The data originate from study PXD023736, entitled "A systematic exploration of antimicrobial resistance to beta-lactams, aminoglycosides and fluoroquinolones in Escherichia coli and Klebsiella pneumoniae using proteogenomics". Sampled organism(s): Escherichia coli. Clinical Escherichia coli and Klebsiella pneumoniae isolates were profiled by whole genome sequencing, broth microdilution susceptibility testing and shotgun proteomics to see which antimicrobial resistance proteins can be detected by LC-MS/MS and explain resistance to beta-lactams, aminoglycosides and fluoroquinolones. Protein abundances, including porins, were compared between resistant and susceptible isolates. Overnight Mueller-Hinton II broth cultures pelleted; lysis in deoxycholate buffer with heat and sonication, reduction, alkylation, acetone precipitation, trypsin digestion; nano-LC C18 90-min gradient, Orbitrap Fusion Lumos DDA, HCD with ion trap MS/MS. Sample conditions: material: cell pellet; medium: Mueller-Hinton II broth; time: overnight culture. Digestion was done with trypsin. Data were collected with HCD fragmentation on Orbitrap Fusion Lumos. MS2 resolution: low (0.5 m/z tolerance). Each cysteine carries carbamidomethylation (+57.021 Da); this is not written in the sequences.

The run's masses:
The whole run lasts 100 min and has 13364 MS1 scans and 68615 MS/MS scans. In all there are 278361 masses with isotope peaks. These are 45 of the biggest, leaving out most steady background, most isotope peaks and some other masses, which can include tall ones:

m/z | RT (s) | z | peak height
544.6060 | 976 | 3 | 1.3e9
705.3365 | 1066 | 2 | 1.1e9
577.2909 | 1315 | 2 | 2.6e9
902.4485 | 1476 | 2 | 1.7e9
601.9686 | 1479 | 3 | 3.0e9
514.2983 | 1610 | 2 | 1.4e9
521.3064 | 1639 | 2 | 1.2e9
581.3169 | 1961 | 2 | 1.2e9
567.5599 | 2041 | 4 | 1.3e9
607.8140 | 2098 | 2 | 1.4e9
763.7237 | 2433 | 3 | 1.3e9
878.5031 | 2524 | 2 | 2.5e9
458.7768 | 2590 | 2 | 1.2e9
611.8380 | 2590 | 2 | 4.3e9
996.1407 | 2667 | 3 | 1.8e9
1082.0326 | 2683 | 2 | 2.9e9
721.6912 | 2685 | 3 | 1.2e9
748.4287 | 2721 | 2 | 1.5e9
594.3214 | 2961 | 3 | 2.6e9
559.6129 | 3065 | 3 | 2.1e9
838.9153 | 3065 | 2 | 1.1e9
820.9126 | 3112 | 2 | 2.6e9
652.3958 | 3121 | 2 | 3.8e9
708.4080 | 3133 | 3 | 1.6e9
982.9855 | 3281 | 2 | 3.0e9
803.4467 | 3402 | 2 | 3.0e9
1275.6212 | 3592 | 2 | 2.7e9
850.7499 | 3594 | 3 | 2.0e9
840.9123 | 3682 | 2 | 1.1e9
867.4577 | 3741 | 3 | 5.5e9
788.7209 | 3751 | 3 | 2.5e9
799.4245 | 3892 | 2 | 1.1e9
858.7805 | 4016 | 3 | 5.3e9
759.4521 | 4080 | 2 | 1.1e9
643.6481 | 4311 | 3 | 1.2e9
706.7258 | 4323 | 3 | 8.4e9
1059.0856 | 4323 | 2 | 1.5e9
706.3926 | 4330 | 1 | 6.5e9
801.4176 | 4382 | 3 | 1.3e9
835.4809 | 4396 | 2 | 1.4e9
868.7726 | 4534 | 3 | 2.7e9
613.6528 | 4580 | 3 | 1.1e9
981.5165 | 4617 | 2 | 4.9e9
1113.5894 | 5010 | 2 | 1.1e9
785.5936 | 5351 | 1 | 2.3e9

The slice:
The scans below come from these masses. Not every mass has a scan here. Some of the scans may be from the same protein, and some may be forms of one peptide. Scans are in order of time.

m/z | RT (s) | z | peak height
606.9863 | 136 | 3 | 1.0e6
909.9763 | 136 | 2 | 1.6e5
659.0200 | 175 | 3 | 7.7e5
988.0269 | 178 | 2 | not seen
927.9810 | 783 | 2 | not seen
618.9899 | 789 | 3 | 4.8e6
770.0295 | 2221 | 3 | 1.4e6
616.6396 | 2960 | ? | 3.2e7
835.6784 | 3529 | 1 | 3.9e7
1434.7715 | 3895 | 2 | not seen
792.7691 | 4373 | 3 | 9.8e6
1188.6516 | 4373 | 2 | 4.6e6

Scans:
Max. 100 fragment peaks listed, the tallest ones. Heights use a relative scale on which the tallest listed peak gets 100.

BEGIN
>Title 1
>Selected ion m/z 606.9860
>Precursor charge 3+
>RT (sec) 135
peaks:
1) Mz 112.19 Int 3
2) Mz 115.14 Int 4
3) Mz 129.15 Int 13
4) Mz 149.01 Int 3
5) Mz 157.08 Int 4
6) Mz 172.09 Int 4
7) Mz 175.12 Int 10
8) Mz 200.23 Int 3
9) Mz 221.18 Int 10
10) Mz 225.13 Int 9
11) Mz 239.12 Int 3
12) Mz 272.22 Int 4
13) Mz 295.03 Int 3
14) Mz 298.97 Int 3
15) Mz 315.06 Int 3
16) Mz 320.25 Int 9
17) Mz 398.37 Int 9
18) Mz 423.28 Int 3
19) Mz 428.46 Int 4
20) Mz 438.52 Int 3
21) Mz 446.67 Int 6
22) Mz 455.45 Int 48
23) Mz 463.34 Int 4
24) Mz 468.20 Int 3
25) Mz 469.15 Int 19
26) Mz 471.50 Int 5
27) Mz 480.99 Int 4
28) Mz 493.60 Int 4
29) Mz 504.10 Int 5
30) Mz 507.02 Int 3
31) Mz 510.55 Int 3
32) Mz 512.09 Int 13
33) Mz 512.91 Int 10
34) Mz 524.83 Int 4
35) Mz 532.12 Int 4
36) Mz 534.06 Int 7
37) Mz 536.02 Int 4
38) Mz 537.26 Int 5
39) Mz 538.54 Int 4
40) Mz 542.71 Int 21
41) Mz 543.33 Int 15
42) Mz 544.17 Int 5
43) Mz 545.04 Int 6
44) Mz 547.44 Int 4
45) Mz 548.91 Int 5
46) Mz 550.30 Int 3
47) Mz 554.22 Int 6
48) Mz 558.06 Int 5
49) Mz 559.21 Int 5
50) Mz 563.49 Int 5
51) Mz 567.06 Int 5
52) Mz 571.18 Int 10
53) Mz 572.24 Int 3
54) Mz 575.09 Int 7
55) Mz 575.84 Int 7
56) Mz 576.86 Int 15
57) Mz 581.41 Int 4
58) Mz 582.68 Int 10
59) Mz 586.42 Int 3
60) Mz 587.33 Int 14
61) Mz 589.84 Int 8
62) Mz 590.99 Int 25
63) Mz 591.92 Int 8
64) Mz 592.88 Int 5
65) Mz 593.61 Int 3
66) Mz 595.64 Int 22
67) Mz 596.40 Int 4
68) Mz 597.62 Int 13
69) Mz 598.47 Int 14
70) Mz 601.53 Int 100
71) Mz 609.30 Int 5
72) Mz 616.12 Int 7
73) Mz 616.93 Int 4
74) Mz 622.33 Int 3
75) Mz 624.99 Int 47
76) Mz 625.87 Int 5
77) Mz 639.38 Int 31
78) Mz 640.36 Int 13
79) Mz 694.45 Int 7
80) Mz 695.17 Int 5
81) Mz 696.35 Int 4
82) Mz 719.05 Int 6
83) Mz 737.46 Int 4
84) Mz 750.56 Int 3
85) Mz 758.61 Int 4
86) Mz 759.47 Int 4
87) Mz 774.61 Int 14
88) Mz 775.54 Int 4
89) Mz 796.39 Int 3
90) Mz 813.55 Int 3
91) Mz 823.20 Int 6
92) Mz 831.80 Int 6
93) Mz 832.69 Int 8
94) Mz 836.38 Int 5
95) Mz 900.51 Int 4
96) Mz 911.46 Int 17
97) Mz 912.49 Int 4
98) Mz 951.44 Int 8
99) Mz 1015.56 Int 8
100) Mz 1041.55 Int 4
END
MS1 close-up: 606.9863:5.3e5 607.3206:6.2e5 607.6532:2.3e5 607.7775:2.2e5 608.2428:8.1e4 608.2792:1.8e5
Peaks accounted for: b2 115.14; b3 172.09; y1 175.12; y2 272.22; y6++ 320.25; y8++ 455.45; y12+++ 469.15; y13+++ or y9++ 512.09; b6 571.18; b6 M+1 572.24; b11++ 590.99; y11++ 624.99; y6 639.38; y6 M+1 640.36; b15++ 774.61; b8 796.39
Proposed sequence: GGGNERPQNNRPAAKPR
Assignment confidence: very high

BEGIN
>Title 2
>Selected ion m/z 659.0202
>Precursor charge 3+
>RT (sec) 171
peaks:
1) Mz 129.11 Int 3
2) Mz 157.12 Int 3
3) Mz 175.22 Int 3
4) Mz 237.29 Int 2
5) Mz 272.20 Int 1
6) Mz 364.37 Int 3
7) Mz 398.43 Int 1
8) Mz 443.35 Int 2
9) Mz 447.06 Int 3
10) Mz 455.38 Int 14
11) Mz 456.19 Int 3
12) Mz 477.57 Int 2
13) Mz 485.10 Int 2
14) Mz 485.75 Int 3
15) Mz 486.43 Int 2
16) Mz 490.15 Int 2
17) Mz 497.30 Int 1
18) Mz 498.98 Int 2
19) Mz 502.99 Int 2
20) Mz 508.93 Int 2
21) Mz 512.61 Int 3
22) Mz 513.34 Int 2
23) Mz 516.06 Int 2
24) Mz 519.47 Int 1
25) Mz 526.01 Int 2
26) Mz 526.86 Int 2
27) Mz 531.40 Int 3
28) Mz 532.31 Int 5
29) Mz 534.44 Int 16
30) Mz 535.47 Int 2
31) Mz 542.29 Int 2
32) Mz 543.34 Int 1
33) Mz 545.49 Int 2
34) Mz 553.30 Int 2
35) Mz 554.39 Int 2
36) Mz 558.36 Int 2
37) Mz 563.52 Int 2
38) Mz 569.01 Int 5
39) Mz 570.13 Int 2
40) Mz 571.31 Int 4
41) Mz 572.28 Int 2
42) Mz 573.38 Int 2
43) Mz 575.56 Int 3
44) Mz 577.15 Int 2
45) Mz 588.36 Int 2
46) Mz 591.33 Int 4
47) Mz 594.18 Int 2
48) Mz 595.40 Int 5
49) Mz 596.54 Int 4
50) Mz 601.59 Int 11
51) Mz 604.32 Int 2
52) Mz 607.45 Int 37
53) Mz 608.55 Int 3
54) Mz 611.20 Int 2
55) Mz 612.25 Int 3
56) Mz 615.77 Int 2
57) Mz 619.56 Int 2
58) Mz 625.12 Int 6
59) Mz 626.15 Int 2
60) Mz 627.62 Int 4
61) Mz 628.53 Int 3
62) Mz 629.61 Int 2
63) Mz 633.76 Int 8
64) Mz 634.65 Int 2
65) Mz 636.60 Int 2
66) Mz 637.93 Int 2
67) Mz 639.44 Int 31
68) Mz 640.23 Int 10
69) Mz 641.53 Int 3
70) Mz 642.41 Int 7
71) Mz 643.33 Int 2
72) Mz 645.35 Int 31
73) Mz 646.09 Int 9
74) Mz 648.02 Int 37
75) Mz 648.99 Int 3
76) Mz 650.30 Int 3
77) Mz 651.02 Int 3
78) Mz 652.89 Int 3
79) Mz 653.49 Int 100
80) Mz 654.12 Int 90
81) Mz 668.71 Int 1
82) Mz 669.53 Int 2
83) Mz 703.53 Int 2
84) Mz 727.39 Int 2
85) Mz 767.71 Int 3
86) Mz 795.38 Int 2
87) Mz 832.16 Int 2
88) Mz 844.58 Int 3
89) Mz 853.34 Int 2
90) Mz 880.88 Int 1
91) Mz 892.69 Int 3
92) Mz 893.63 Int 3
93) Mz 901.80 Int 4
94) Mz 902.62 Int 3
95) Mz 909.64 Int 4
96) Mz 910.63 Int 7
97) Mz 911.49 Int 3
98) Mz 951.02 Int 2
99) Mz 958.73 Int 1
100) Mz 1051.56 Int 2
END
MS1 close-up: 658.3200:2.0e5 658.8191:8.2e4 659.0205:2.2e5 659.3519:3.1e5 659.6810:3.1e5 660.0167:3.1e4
Peaks accounted for: no ion series assigned
Proposed sequence: unassigned

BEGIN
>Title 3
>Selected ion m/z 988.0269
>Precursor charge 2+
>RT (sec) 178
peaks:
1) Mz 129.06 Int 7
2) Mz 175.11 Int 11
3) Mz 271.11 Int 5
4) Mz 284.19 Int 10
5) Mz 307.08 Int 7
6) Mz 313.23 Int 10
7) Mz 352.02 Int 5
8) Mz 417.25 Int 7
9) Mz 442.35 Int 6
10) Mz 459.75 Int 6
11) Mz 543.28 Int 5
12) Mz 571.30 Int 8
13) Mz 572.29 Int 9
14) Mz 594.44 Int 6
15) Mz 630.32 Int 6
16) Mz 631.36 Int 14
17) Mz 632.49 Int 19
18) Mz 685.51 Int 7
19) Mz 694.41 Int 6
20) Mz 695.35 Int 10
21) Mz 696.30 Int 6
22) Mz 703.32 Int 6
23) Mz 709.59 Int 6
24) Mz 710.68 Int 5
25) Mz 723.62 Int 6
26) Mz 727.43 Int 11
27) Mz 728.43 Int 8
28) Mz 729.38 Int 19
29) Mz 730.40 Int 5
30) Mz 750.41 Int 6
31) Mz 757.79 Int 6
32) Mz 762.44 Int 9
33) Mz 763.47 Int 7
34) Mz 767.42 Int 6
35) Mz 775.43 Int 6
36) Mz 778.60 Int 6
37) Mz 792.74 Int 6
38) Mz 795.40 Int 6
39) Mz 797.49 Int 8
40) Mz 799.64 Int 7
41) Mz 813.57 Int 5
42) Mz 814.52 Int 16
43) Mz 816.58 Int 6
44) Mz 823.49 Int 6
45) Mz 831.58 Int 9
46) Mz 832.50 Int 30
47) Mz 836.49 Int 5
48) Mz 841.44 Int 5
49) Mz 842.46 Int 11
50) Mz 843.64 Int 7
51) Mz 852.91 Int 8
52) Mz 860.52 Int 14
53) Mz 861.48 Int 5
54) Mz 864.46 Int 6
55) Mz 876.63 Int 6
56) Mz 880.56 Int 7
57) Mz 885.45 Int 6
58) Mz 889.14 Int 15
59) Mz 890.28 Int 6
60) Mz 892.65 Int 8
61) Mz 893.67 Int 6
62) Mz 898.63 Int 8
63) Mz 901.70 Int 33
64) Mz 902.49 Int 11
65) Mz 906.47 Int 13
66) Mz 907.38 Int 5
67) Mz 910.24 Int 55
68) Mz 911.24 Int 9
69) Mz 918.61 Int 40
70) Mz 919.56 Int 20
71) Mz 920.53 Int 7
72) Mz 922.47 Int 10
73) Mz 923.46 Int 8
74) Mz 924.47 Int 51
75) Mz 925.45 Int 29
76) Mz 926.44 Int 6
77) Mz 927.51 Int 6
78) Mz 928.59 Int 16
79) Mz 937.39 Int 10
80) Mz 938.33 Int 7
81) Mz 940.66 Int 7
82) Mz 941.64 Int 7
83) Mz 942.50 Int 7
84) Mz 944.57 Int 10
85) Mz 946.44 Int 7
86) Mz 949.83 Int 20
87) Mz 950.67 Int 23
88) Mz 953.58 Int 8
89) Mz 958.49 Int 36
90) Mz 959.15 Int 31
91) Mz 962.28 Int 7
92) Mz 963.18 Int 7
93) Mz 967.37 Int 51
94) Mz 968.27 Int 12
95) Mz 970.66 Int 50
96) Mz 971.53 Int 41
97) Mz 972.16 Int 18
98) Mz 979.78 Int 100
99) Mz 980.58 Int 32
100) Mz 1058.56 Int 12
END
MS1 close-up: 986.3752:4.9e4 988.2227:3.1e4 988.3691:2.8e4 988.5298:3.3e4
Relative to scan 1, this peptide measures about 156.10 Da heavier. Shared peaks include scan 1's y1. Shifted by that mass: scan 1's b2 to 271.11 (b3 here), b6 to 727.43 (b7 here), y6 to 795.40 (y7 here).
Peaks accounted for: a1 129.06; y1 175.11; b3 271.11; b5 442.35; a6 543.28; b6 571.30; b7 727.43; y7 795.40; y15++ or b16++ 852.91; y17++ 910.24
Proposed sequence: RGGGNERPQNNRPAAKPR
Assignment confidence: high

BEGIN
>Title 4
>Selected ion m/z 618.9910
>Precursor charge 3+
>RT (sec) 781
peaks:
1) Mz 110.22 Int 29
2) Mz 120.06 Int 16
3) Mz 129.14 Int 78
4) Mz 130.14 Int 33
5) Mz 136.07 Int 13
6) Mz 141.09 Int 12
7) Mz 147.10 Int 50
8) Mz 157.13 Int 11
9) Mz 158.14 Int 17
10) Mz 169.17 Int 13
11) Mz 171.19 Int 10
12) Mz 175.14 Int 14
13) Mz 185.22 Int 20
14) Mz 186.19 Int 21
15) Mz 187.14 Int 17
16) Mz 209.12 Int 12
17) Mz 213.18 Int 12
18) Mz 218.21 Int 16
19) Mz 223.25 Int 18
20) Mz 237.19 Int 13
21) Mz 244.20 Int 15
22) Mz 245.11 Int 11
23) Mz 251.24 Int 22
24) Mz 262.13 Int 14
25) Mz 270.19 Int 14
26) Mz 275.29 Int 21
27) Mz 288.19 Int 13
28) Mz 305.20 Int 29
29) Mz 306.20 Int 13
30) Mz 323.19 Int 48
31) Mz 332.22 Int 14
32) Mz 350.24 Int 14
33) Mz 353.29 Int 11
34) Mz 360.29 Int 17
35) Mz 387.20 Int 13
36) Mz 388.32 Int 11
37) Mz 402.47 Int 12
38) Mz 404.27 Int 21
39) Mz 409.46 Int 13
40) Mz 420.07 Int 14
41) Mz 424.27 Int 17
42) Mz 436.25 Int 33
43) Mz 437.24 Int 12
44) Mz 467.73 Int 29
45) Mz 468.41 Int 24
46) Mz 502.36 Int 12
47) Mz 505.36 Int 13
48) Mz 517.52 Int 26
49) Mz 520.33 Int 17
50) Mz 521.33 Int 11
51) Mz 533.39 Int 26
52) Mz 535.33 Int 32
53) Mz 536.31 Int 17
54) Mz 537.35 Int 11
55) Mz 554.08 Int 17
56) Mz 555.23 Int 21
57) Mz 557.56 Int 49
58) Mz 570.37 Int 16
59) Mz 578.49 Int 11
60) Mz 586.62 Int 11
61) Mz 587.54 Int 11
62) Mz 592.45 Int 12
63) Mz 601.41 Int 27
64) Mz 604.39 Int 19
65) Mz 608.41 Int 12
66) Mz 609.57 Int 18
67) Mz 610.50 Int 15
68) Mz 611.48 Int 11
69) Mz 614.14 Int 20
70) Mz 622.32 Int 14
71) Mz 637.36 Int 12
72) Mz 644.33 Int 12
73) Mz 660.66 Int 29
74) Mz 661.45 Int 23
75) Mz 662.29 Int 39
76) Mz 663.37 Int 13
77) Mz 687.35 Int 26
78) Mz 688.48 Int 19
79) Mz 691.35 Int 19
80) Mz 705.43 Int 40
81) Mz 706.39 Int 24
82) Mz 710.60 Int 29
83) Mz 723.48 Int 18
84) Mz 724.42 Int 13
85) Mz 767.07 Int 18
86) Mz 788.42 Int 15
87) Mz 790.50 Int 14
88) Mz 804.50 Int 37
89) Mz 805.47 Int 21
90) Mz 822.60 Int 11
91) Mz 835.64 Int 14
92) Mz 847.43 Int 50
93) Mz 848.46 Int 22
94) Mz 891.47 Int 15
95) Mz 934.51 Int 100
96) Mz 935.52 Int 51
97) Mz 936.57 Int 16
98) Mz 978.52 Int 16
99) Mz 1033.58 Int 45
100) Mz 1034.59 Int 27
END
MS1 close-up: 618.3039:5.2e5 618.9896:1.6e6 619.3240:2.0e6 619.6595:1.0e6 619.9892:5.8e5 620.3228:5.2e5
Peaks accounted for: y1-H2O 129.14; y1 147.10; a2 158.14; b2 186.19; y2 218.21; y3 275.29; b3-H2O 305.20; b3 323.19; y4-NH3 387.20; y4 404.27; b4 436.25; b4 M+1 437.24; y9++ 467.73; y10++ 517.52; y5 or b11++ 533.39; b5 535.33; y16+++ 557.56; b6-H2O 604.39; b6 622.32; y6-H2O 644.33; y6 662.29; y6 M+1 663.37; b7-H2O 705.43; y14++ 710.60; b7 723.48; y15++ 767.07; y7 790.50; b8-H2O 804.50; y16++ 835.64; y8 847.43; y8 M+1 848.46; y9 934.51; y9 M+1 935.52; y10 1033.58; y10 M+1 1034.59
Proposed sequence: NAHLVSTVVSGKEEEGAK
Assignment confidence: very high

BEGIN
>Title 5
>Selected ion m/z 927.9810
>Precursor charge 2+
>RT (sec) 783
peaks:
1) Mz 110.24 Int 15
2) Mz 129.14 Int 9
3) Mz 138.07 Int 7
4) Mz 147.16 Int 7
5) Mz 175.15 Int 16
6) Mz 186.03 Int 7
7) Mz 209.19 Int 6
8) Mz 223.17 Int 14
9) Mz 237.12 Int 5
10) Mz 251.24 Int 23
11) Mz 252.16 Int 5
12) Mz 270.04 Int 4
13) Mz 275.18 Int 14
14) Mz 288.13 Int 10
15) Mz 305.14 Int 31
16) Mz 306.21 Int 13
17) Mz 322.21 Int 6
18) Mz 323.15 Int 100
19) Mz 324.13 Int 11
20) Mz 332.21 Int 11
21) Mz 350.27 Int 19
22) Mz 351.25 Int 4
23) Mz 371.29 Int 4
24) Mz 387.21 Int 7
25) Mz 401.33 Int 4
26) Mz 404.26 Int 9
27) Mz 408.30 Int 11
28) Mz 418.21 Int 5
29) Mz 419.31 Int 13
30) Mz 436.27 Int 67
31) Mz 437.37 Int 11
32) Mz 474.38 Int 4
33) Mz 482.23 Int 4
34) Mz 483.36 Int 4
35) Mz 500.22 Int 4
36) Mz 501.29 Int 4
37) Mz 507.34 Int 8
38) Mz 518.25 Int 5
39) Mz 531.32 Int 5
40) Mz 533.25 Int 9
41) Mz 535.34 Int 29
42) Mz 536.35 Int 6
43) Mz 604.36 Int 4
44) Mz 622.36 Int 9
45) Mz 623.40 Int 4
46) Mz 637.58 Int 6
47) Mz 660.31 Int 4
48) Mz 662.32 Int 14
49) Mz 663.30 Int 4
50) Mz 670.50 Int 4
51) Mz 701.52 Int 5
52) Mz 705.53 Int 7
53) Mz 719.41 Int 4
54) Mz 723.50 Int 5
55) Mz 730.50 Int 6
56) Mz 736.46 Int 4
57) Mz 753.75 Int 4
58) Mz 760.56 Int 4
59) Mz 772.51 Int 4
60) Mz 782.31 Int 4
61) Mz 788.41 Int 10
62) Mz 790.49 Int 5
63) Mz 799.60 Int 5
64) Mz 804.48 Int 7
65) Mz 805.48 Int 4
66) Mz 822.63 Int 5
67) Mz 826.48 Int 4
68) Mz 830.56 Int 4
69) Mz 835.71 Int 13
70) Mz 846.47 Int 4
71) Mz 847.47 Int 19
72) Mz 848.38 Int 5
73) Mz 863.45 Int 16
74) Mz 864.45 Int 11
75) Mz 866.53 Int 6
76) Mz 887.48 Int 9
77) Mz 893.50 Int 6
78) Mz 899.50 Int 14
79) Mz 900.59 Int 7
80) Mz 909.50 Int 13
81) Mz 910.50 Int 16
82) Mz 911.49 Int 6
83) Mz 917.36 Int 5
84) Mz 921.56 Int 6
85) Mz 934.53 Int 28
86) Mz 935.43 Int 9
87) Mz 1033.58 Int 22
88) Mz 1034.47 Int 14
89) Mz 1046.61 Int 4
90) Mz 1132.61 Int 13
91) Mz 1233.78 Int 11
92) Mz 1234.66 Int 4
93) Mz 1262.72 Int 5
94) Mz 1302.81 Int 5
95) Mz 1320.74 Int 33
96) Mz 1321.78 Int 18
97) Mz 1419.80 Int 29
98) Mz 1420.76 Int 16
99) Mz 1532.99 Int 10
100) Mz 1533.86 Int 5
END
The same neutral mass as scan 4, at another charge and at about the same time. The peaks in common include that scan's y3, y4, y6, y7, y8, y9, y10 and y16++.
Peaks accounted for: imm. H 110.24; y1-H2O 129.14; y1 147.16; b2 186.03; y3 275.18; b3-H2O 305.14; b3 323.15; y4-NH3 387.21; y4 404.26; a4 408.30; b4-H2O 418.21; b4-NH3 419.31; b4 436.27; b4 M+1 437.37; a5 507.34; b5-NH3 518.25; y5 533.25; b5 535.34; b5 M+1 536.35; b6-H2O 604.36; b6 622.36; b6 M+1 623.40; y6 662.32; y6 M+1 663.30; b7-H2O 705.53; b7 723.50; y7-H2O 772.51; y7 790.49; b8-H2O 804.48; b8 822.63; y16++ 835.71; y8 847.47; y8 M+1 848.38; y9-NH3 917.36; b9 921.56; y9 934.53; y9 M+1 935.43; y10 1033.58; y10 M+1 1034.47; y11 1132.61; y12 1233.78; y12 M+1 1234.66; y13 1320.74; y13 M+1 1321.78; y14 1419.80; y14 M+1 1420.76; y15 1532.99; y15 M+1 1533.86
Proposed sequence: NAHLVSTVVSGKEEEGAK
Assignment confidence: very high

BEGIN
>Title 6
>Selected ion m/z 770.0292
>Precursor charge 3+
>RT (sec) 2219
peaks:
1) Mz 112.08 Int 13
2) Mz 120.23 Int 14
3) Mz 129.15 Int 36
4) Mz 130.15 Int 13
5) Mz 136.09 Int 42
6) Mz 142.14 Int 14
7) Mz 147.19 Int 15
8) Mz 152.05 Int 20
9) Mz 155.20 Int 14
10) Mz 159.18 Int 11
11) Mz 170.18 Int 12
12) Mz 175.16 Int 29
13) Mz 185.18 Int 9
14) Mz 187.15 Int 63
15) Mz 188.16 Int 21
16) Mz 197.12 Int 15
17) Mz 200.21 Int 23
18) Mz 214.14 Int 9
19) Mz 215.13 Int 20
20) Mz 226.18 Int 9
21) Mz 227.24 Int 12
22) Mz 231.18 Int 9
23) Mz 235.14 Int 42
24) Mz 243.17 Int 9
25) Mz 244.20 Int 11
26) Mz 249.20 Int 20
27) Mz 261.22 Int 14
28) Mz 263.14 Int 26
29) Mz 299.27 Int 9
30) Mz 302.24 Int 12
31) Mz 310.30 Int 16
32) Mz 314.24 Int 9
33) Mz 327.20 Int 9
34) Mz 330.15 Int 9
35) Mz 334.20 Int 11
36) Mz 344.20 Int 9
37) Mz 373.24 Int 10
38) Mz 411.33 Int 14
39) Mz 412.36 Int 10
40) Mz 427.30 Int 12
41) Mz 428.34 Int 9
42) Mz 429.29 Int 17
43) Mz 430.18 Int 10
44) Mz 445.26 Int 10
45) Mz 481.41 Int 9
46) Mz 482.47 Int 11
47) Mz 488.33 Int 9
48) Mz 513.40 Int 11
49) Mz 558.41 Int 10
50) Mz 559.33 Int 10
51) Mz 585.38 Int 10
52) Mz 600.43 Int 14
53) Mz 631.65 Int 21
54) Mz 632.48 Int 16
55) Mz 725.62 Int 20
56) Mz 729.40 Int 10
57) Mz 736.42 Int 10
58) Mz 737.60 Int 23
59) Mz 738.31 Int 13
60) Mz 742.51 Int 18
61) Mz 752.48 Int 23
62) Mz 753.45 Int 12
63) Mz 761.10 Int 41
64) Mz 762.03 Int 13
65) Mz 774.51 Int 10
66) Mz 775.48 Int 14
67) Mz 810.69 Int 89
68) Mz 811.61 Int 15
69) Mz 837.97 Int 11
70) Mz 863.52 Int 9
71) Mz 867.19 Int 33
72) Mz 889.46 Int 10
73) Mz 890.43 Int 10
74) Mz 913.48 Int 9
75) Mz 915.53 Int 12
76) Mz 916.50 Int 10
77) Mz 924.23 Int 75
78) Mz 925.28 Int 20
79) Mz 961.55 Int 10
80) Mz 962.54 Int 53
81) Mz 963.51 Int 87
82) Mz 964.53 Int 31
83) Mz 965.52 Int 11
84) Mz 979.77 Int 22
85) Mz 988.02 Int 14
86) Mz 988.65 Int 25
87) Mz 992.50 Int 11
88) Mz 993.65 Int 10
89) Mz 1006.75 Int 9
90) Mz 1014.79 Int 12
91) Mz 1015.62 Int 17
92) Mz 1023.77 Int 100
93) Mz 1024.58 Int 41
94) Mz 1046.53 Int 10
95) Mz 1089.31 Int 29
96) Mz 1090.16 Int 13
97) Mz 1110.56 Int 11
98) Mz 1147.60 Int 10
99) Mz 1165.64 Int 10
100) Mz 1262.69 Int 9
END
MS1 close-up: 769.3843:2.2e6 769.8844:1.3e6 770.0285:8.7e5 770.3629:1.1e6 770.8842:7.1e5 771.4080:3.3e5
Peaks accounted for: imm. F 120.23; imm. W 159.18; y1 175.16; a2 235.14; b2 263.14; b3 334.20; y11++ 725.62; y12++ 761.10; y13++ 810.69; y7 863.52; y14++ 867.19; y15++ 924.23; y16++ 988.02; y8 992.50; y17++ 1023.77; y18++ 1089.31
Proposed sequence: MMAQNIVAWRDENGQFQNR
Assignment confidence: very high

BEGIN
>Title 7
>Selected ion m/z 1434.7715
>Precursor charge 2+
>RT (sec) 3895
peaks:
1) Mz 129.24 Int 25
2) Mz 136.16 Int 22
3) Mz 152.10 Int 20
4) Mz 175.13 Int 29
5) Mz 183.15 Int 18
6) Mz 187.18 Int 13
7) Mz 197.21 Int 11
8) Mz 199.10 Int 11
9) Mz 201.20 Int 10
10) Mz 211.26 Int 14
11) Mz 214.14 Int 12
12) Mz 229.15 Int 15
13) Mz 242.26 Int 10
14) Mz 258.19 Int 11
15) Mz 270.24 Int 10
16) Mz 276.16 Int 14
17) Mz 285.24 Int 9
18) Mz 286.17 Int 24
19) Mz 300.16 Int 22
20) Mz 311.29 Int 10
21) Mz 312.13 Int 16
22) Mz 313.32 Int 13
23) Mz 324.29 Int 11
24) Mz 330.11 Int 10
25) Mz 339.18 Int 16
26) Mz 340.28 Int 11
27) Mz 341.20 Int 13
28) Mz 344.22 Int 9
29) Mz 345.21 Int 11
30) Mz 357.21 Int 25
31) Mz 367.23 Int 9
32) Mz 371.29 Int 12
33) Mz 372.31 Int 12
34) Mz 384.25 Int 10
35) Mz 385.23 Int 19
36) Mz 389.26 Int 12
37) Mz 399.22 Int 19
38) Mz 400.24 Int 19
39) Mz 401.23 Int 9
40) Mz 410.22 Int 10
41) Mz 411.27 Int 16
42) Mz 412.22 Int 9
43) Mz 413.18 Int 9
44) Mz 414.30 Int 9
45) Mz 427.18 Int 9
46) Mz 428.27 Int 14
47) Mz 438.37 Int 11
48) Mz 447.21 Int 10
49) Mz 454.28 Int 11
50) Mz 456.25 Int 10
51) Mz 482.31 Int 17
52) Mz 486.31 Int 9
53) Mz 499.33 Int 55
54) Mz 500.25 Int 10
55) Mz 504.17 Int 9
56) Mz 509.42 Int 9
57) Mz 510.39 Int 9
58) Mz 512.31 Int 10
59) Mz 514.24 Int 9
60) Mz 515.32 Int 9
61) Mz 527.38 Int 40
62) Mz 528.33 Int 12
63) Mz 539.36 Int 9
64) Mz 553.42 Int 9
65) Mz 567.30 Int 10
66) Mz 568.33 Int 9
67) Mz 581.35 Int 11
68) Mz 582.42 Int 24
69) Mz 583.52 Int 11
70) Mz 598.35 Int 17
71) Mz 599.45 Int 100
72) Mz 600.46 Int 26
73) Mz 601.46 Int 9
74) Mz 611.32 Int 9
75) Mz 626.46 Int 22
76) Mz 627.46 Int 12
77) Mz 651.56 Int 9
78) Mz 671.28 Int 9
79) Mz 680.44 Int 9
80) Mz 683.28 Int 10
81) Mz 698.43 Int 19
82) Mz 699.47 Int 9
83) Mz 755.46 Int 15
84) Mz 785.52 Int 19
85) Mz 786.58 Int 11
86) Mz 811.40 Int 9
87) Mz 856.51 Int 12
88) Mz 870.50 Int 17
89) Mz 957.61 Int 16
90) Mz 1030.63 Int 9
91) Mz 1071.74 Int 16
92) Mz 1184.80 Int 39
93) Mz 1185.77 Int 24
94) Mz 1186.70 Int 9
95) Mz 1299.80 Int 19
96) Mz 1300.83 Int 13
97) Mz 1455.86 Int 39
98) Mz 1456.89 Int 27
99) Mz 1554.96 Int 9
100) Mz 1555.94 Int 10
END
Peaks accounted for: y1 175.13; a2 214.14; b2 242.26; y2-H2O 258.19; y2 276.16; b3-H2O 339.18; b3 357.21; y3-H2O 371.29; y3-NH3 372.31; y3 389.26; b4-H2O 410.22; b4-NH3 411.27; b4 428.27; a5 499.33; b5-H2O 509.42; b5 527.38; b5 M+1 528.33; y5-NH3 582.42; y5-NH3 M+1 583.52; a6 598.35; y5 599.45; y5 M+1 600.46; b6 626.46; b6 M+1 627.46; y6 698.43; y6 M+1 699.47; b7 755.46; y7 785.52; y7 M+1 786.58; y8 856.51; b8 870.50; y9 957.61; b9 1030.63; y10 1071.74; y11 1184.80; y11 M+1 1185.77; y12 1299.80; y12 M+1 1300.83; y14 1455.86; y14 M+1 1456.89; y15 1554.96; y15 M+1 1555.94
Proposed sequence: KLDAVVEDCVNAVGVDLNTASVPLLTR
Assignment confidence: high

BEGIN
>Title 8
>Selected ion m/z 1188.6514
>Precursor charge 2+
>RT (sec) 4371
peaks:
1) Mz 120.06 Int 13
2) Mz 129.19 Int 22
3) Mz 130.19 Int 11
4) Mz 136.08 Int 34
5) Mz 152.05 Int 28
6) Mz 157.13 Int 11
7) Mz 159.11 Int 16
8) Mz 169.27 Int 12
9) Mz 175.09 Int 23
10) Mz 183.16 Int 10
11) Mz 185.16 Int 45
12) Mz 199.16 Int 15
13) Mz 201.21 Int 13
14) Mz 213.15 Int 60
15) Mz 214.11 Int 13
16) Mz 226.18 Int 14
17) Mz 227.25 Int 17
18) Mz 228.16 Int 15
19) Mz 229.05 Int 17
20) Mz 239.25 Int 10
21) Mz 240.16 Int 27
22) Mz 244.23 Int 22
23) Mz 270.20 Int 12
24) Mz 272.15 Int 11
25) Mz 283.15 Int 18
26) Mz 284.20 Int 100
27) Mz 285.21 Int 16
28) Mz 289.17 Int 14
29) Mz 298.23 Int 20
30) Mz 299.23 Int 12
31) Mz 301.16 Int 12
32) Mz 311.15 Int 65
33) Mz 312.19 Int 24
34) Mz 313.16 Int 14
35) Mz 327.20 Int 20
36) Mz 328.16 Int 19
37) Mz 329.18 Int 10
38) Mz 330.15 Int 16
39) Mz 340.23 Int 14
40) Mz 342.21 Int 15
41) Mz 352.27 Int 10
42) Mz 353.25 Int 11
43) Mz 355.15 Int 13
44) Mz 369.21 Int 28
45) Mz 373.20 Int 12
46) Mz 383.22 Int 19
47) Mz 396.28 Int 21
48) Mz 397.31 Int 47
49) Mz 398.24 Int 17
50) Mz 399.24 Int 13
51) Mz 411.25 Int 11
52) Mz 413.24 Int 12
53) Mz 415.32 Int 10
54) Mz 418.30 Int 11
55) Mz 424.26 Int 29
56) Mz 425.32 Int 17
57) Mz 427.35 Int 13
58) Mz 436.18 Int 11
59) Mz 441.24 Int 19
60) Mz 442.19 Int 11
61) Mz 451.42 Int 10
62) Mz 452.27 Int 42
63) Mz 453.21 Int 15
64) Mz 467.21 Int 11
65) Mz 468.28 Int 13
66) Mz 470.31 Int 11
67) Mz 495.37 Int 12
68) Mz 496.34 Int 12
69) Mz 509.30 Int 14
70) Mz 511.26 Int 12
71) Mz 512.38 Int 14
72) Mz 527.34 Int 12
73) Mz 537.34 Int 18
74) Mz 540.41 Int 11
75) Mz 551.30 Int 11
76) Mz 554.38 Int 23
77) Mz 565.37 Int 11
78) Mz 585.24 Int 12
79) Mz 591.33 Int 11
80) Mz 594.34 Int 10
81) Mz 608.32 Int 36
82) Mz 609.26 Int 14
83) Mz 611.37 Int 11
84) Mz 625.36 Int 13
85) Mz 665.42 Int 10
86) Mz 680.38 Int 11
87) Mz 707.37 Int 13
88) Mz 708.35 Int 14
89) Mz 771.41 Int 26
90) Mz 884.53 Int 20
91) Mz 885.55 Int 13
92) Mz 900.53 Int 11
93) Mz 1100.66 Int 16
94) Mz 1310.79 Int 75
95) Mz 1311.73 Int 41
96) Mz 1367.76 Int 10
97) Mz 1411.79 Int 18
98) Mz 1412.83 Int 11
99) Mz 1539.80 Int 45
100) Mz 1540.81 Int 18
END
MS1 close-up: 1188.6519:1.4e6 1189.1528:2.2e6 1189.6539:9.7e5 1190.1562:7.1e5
Peaks accounted for: imm. Y 136.08; y1-H2O 157.13; y1 175.09; a2 185.16; b2 213.15; y2-NH3 272.15; b3 284.20; y2 289.17; a4 369.21; b4 397.31; b4 M+1 398.24; y3 452.27; y3 M+1 453.21; a5 468.28; b5 496.34; y4 551.30; y5-NH3 591.33; y5 608.32; y5 M+1 609.26; b7-NH3 707.37; y6 771.41; y7 884.53; y7 M+1 885.55; y9 1100.66; y11 1310.79; y11 M+1 1311.73; y12 1411.79; y12 M+1 1412.83; y14 1539.80; y14 M+1 1540.81
Proposed sequence: VIALVNNLGATPLSELYGVYNR
Assignment confidence: very high

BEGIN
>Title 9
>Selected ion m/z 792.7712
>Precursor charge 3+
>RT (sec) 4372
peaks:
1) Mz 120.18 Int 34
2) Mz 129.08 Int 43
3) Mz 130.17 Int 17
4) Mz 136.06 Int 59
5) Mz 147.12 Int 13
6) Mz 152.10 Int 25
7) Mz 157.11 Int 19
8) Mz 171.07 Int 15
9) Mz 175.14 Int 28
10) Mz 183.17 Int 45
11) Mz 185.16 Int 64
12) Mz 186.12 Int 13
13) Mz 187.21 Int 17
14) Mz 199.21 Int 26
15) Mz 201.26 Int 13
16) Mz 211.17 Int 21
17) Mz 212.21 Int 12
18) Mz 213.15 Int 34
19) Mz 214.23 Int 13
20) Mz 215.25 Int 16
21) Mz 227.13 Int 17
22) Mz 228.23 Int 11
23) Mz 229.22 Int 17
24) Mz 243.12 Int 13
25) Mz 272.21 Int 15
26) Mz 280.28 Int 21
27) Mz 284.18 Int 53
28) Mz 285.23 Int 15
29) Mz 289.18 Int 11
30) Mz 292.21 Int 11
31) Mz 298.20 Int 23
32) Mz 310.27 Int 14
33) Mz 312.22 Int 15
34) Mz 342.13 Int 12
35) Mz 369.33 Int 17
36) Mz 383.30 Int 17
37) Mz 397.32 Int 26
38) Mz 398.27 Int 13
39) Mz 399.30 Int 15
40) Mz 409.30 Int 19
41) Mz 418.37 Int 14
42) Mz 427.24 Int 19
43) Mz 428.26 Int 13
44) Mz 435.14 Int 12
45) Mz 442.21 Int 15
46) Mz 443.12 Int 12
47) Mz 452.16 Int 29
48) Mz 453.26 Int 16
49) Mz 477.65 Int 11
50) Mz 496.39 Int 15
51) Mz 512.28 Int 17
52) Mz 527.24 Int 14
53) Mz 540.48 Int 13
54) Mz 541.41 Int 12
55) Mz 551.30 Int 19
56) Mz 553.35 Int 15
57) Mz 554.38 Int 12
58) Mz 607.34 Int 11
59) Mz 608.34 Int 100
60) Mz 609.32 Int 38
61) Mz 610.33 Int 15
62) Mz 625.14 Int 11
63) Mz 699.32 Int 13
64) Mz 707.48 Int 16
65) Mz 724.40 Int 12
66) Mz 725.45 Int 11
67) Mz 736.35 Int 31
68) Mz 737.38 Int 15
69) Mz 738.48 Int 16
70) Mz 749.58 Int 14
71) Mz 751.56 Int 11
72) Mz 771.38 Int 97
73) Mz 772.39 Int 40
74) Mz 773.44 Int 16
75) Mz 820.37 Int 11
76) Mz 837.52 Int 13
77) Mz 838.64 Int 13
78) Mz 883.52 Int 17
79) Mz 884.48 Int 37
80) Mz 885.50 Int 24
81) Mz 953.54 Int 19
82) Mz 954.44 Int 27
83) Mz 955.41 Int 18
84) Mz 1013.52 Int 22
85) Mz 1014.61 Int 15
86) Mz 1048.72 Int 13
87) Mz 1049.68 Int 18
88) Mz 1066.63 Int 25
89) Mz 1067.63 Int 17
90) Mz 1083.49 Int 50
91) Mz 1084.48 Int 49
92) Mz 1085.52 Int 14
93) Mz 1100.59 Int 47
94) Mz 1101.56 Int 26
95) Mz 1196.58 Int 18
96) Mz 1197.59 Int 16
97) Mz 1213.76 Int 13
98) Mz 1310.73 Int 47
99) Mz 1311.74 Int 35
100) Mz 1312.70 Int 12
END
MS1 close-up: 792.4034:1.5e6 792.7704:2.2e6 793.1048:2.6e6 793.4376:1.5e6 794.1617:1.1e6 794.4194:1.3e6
Same neutral mass as scan 8, at another charge and at about the same time. The peaks in common include scan 8's y2, y3, y4, y5, y6, y7, y9 and y11.
Peaks accounted for: imm. Y 136.06; y1-H2O 157.11; y1 175.14; a2 185.16; b2 213.15; y2-NH3 272.21; b3 284.18; y2 289.18; a4 369.33; b4 397.32; y3 452.16; b5 496.39; y4 551.30; y10++ 607.34; y5 608.34; y5 M+1 609.32; b7 724.40; y6 771.38; y6 M+1 772.39; b8 837.52; y7 884.48; y7 M+1 885.50; y8 1013.52; y8 M+1 1014.61; b11 1066.63; b11 M+1 1067.63; y9-NH3 1083.49; y9 1100.59; y9 M+1 1101.56; y10-NH3 1196.58; y10-NH3 M+1 1197.59; y10 1213.76; y11 1310.73; y11 M+1 1311.74
Proposed sequence: VIALVNNLGATPLSELYGVYNR
Assignment confidence: very high

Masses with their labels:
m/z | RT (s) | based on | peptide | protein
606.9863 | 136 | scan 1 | GGGNERPQNNRPAAKPR | yhgF
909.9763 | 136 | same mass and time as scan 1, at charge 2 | GGGNERPQNNRPAAKPR | yhgF
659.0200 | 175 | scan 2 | unlabelled | -
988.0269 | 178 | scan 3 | RGGGNERPQNNRPAAKPR | yhgF
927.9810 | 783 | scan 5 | NAHLVSTVVSGKEEEGAK | yhgF
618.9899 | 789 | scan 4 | NAHLVSTVVSGKEEEGAK | yhgF
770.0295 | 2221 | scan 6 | MMAQNIVAWRDENGQFQNR | yhgF
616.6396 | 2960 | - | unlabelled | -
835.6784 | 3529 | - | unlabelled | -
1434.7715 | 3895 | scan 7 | KLDAVVEDCVNAVGVDLNTASVPLLTR | yhgF
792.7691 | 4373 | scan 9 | VIALVNNLGATPLSELYGVYNR | dhaK
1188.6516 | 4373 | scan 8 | VIALVNNLGATPLSELYGVYNR | dhaK

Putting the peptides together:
- Scans 1, 3, 4, 5, 6 and 7: 5 peptides of Protein YhgF (yhgF, P46837). These scans cover residues 187-204, 482-508, 515-533 and 732-749 of its 773 residues.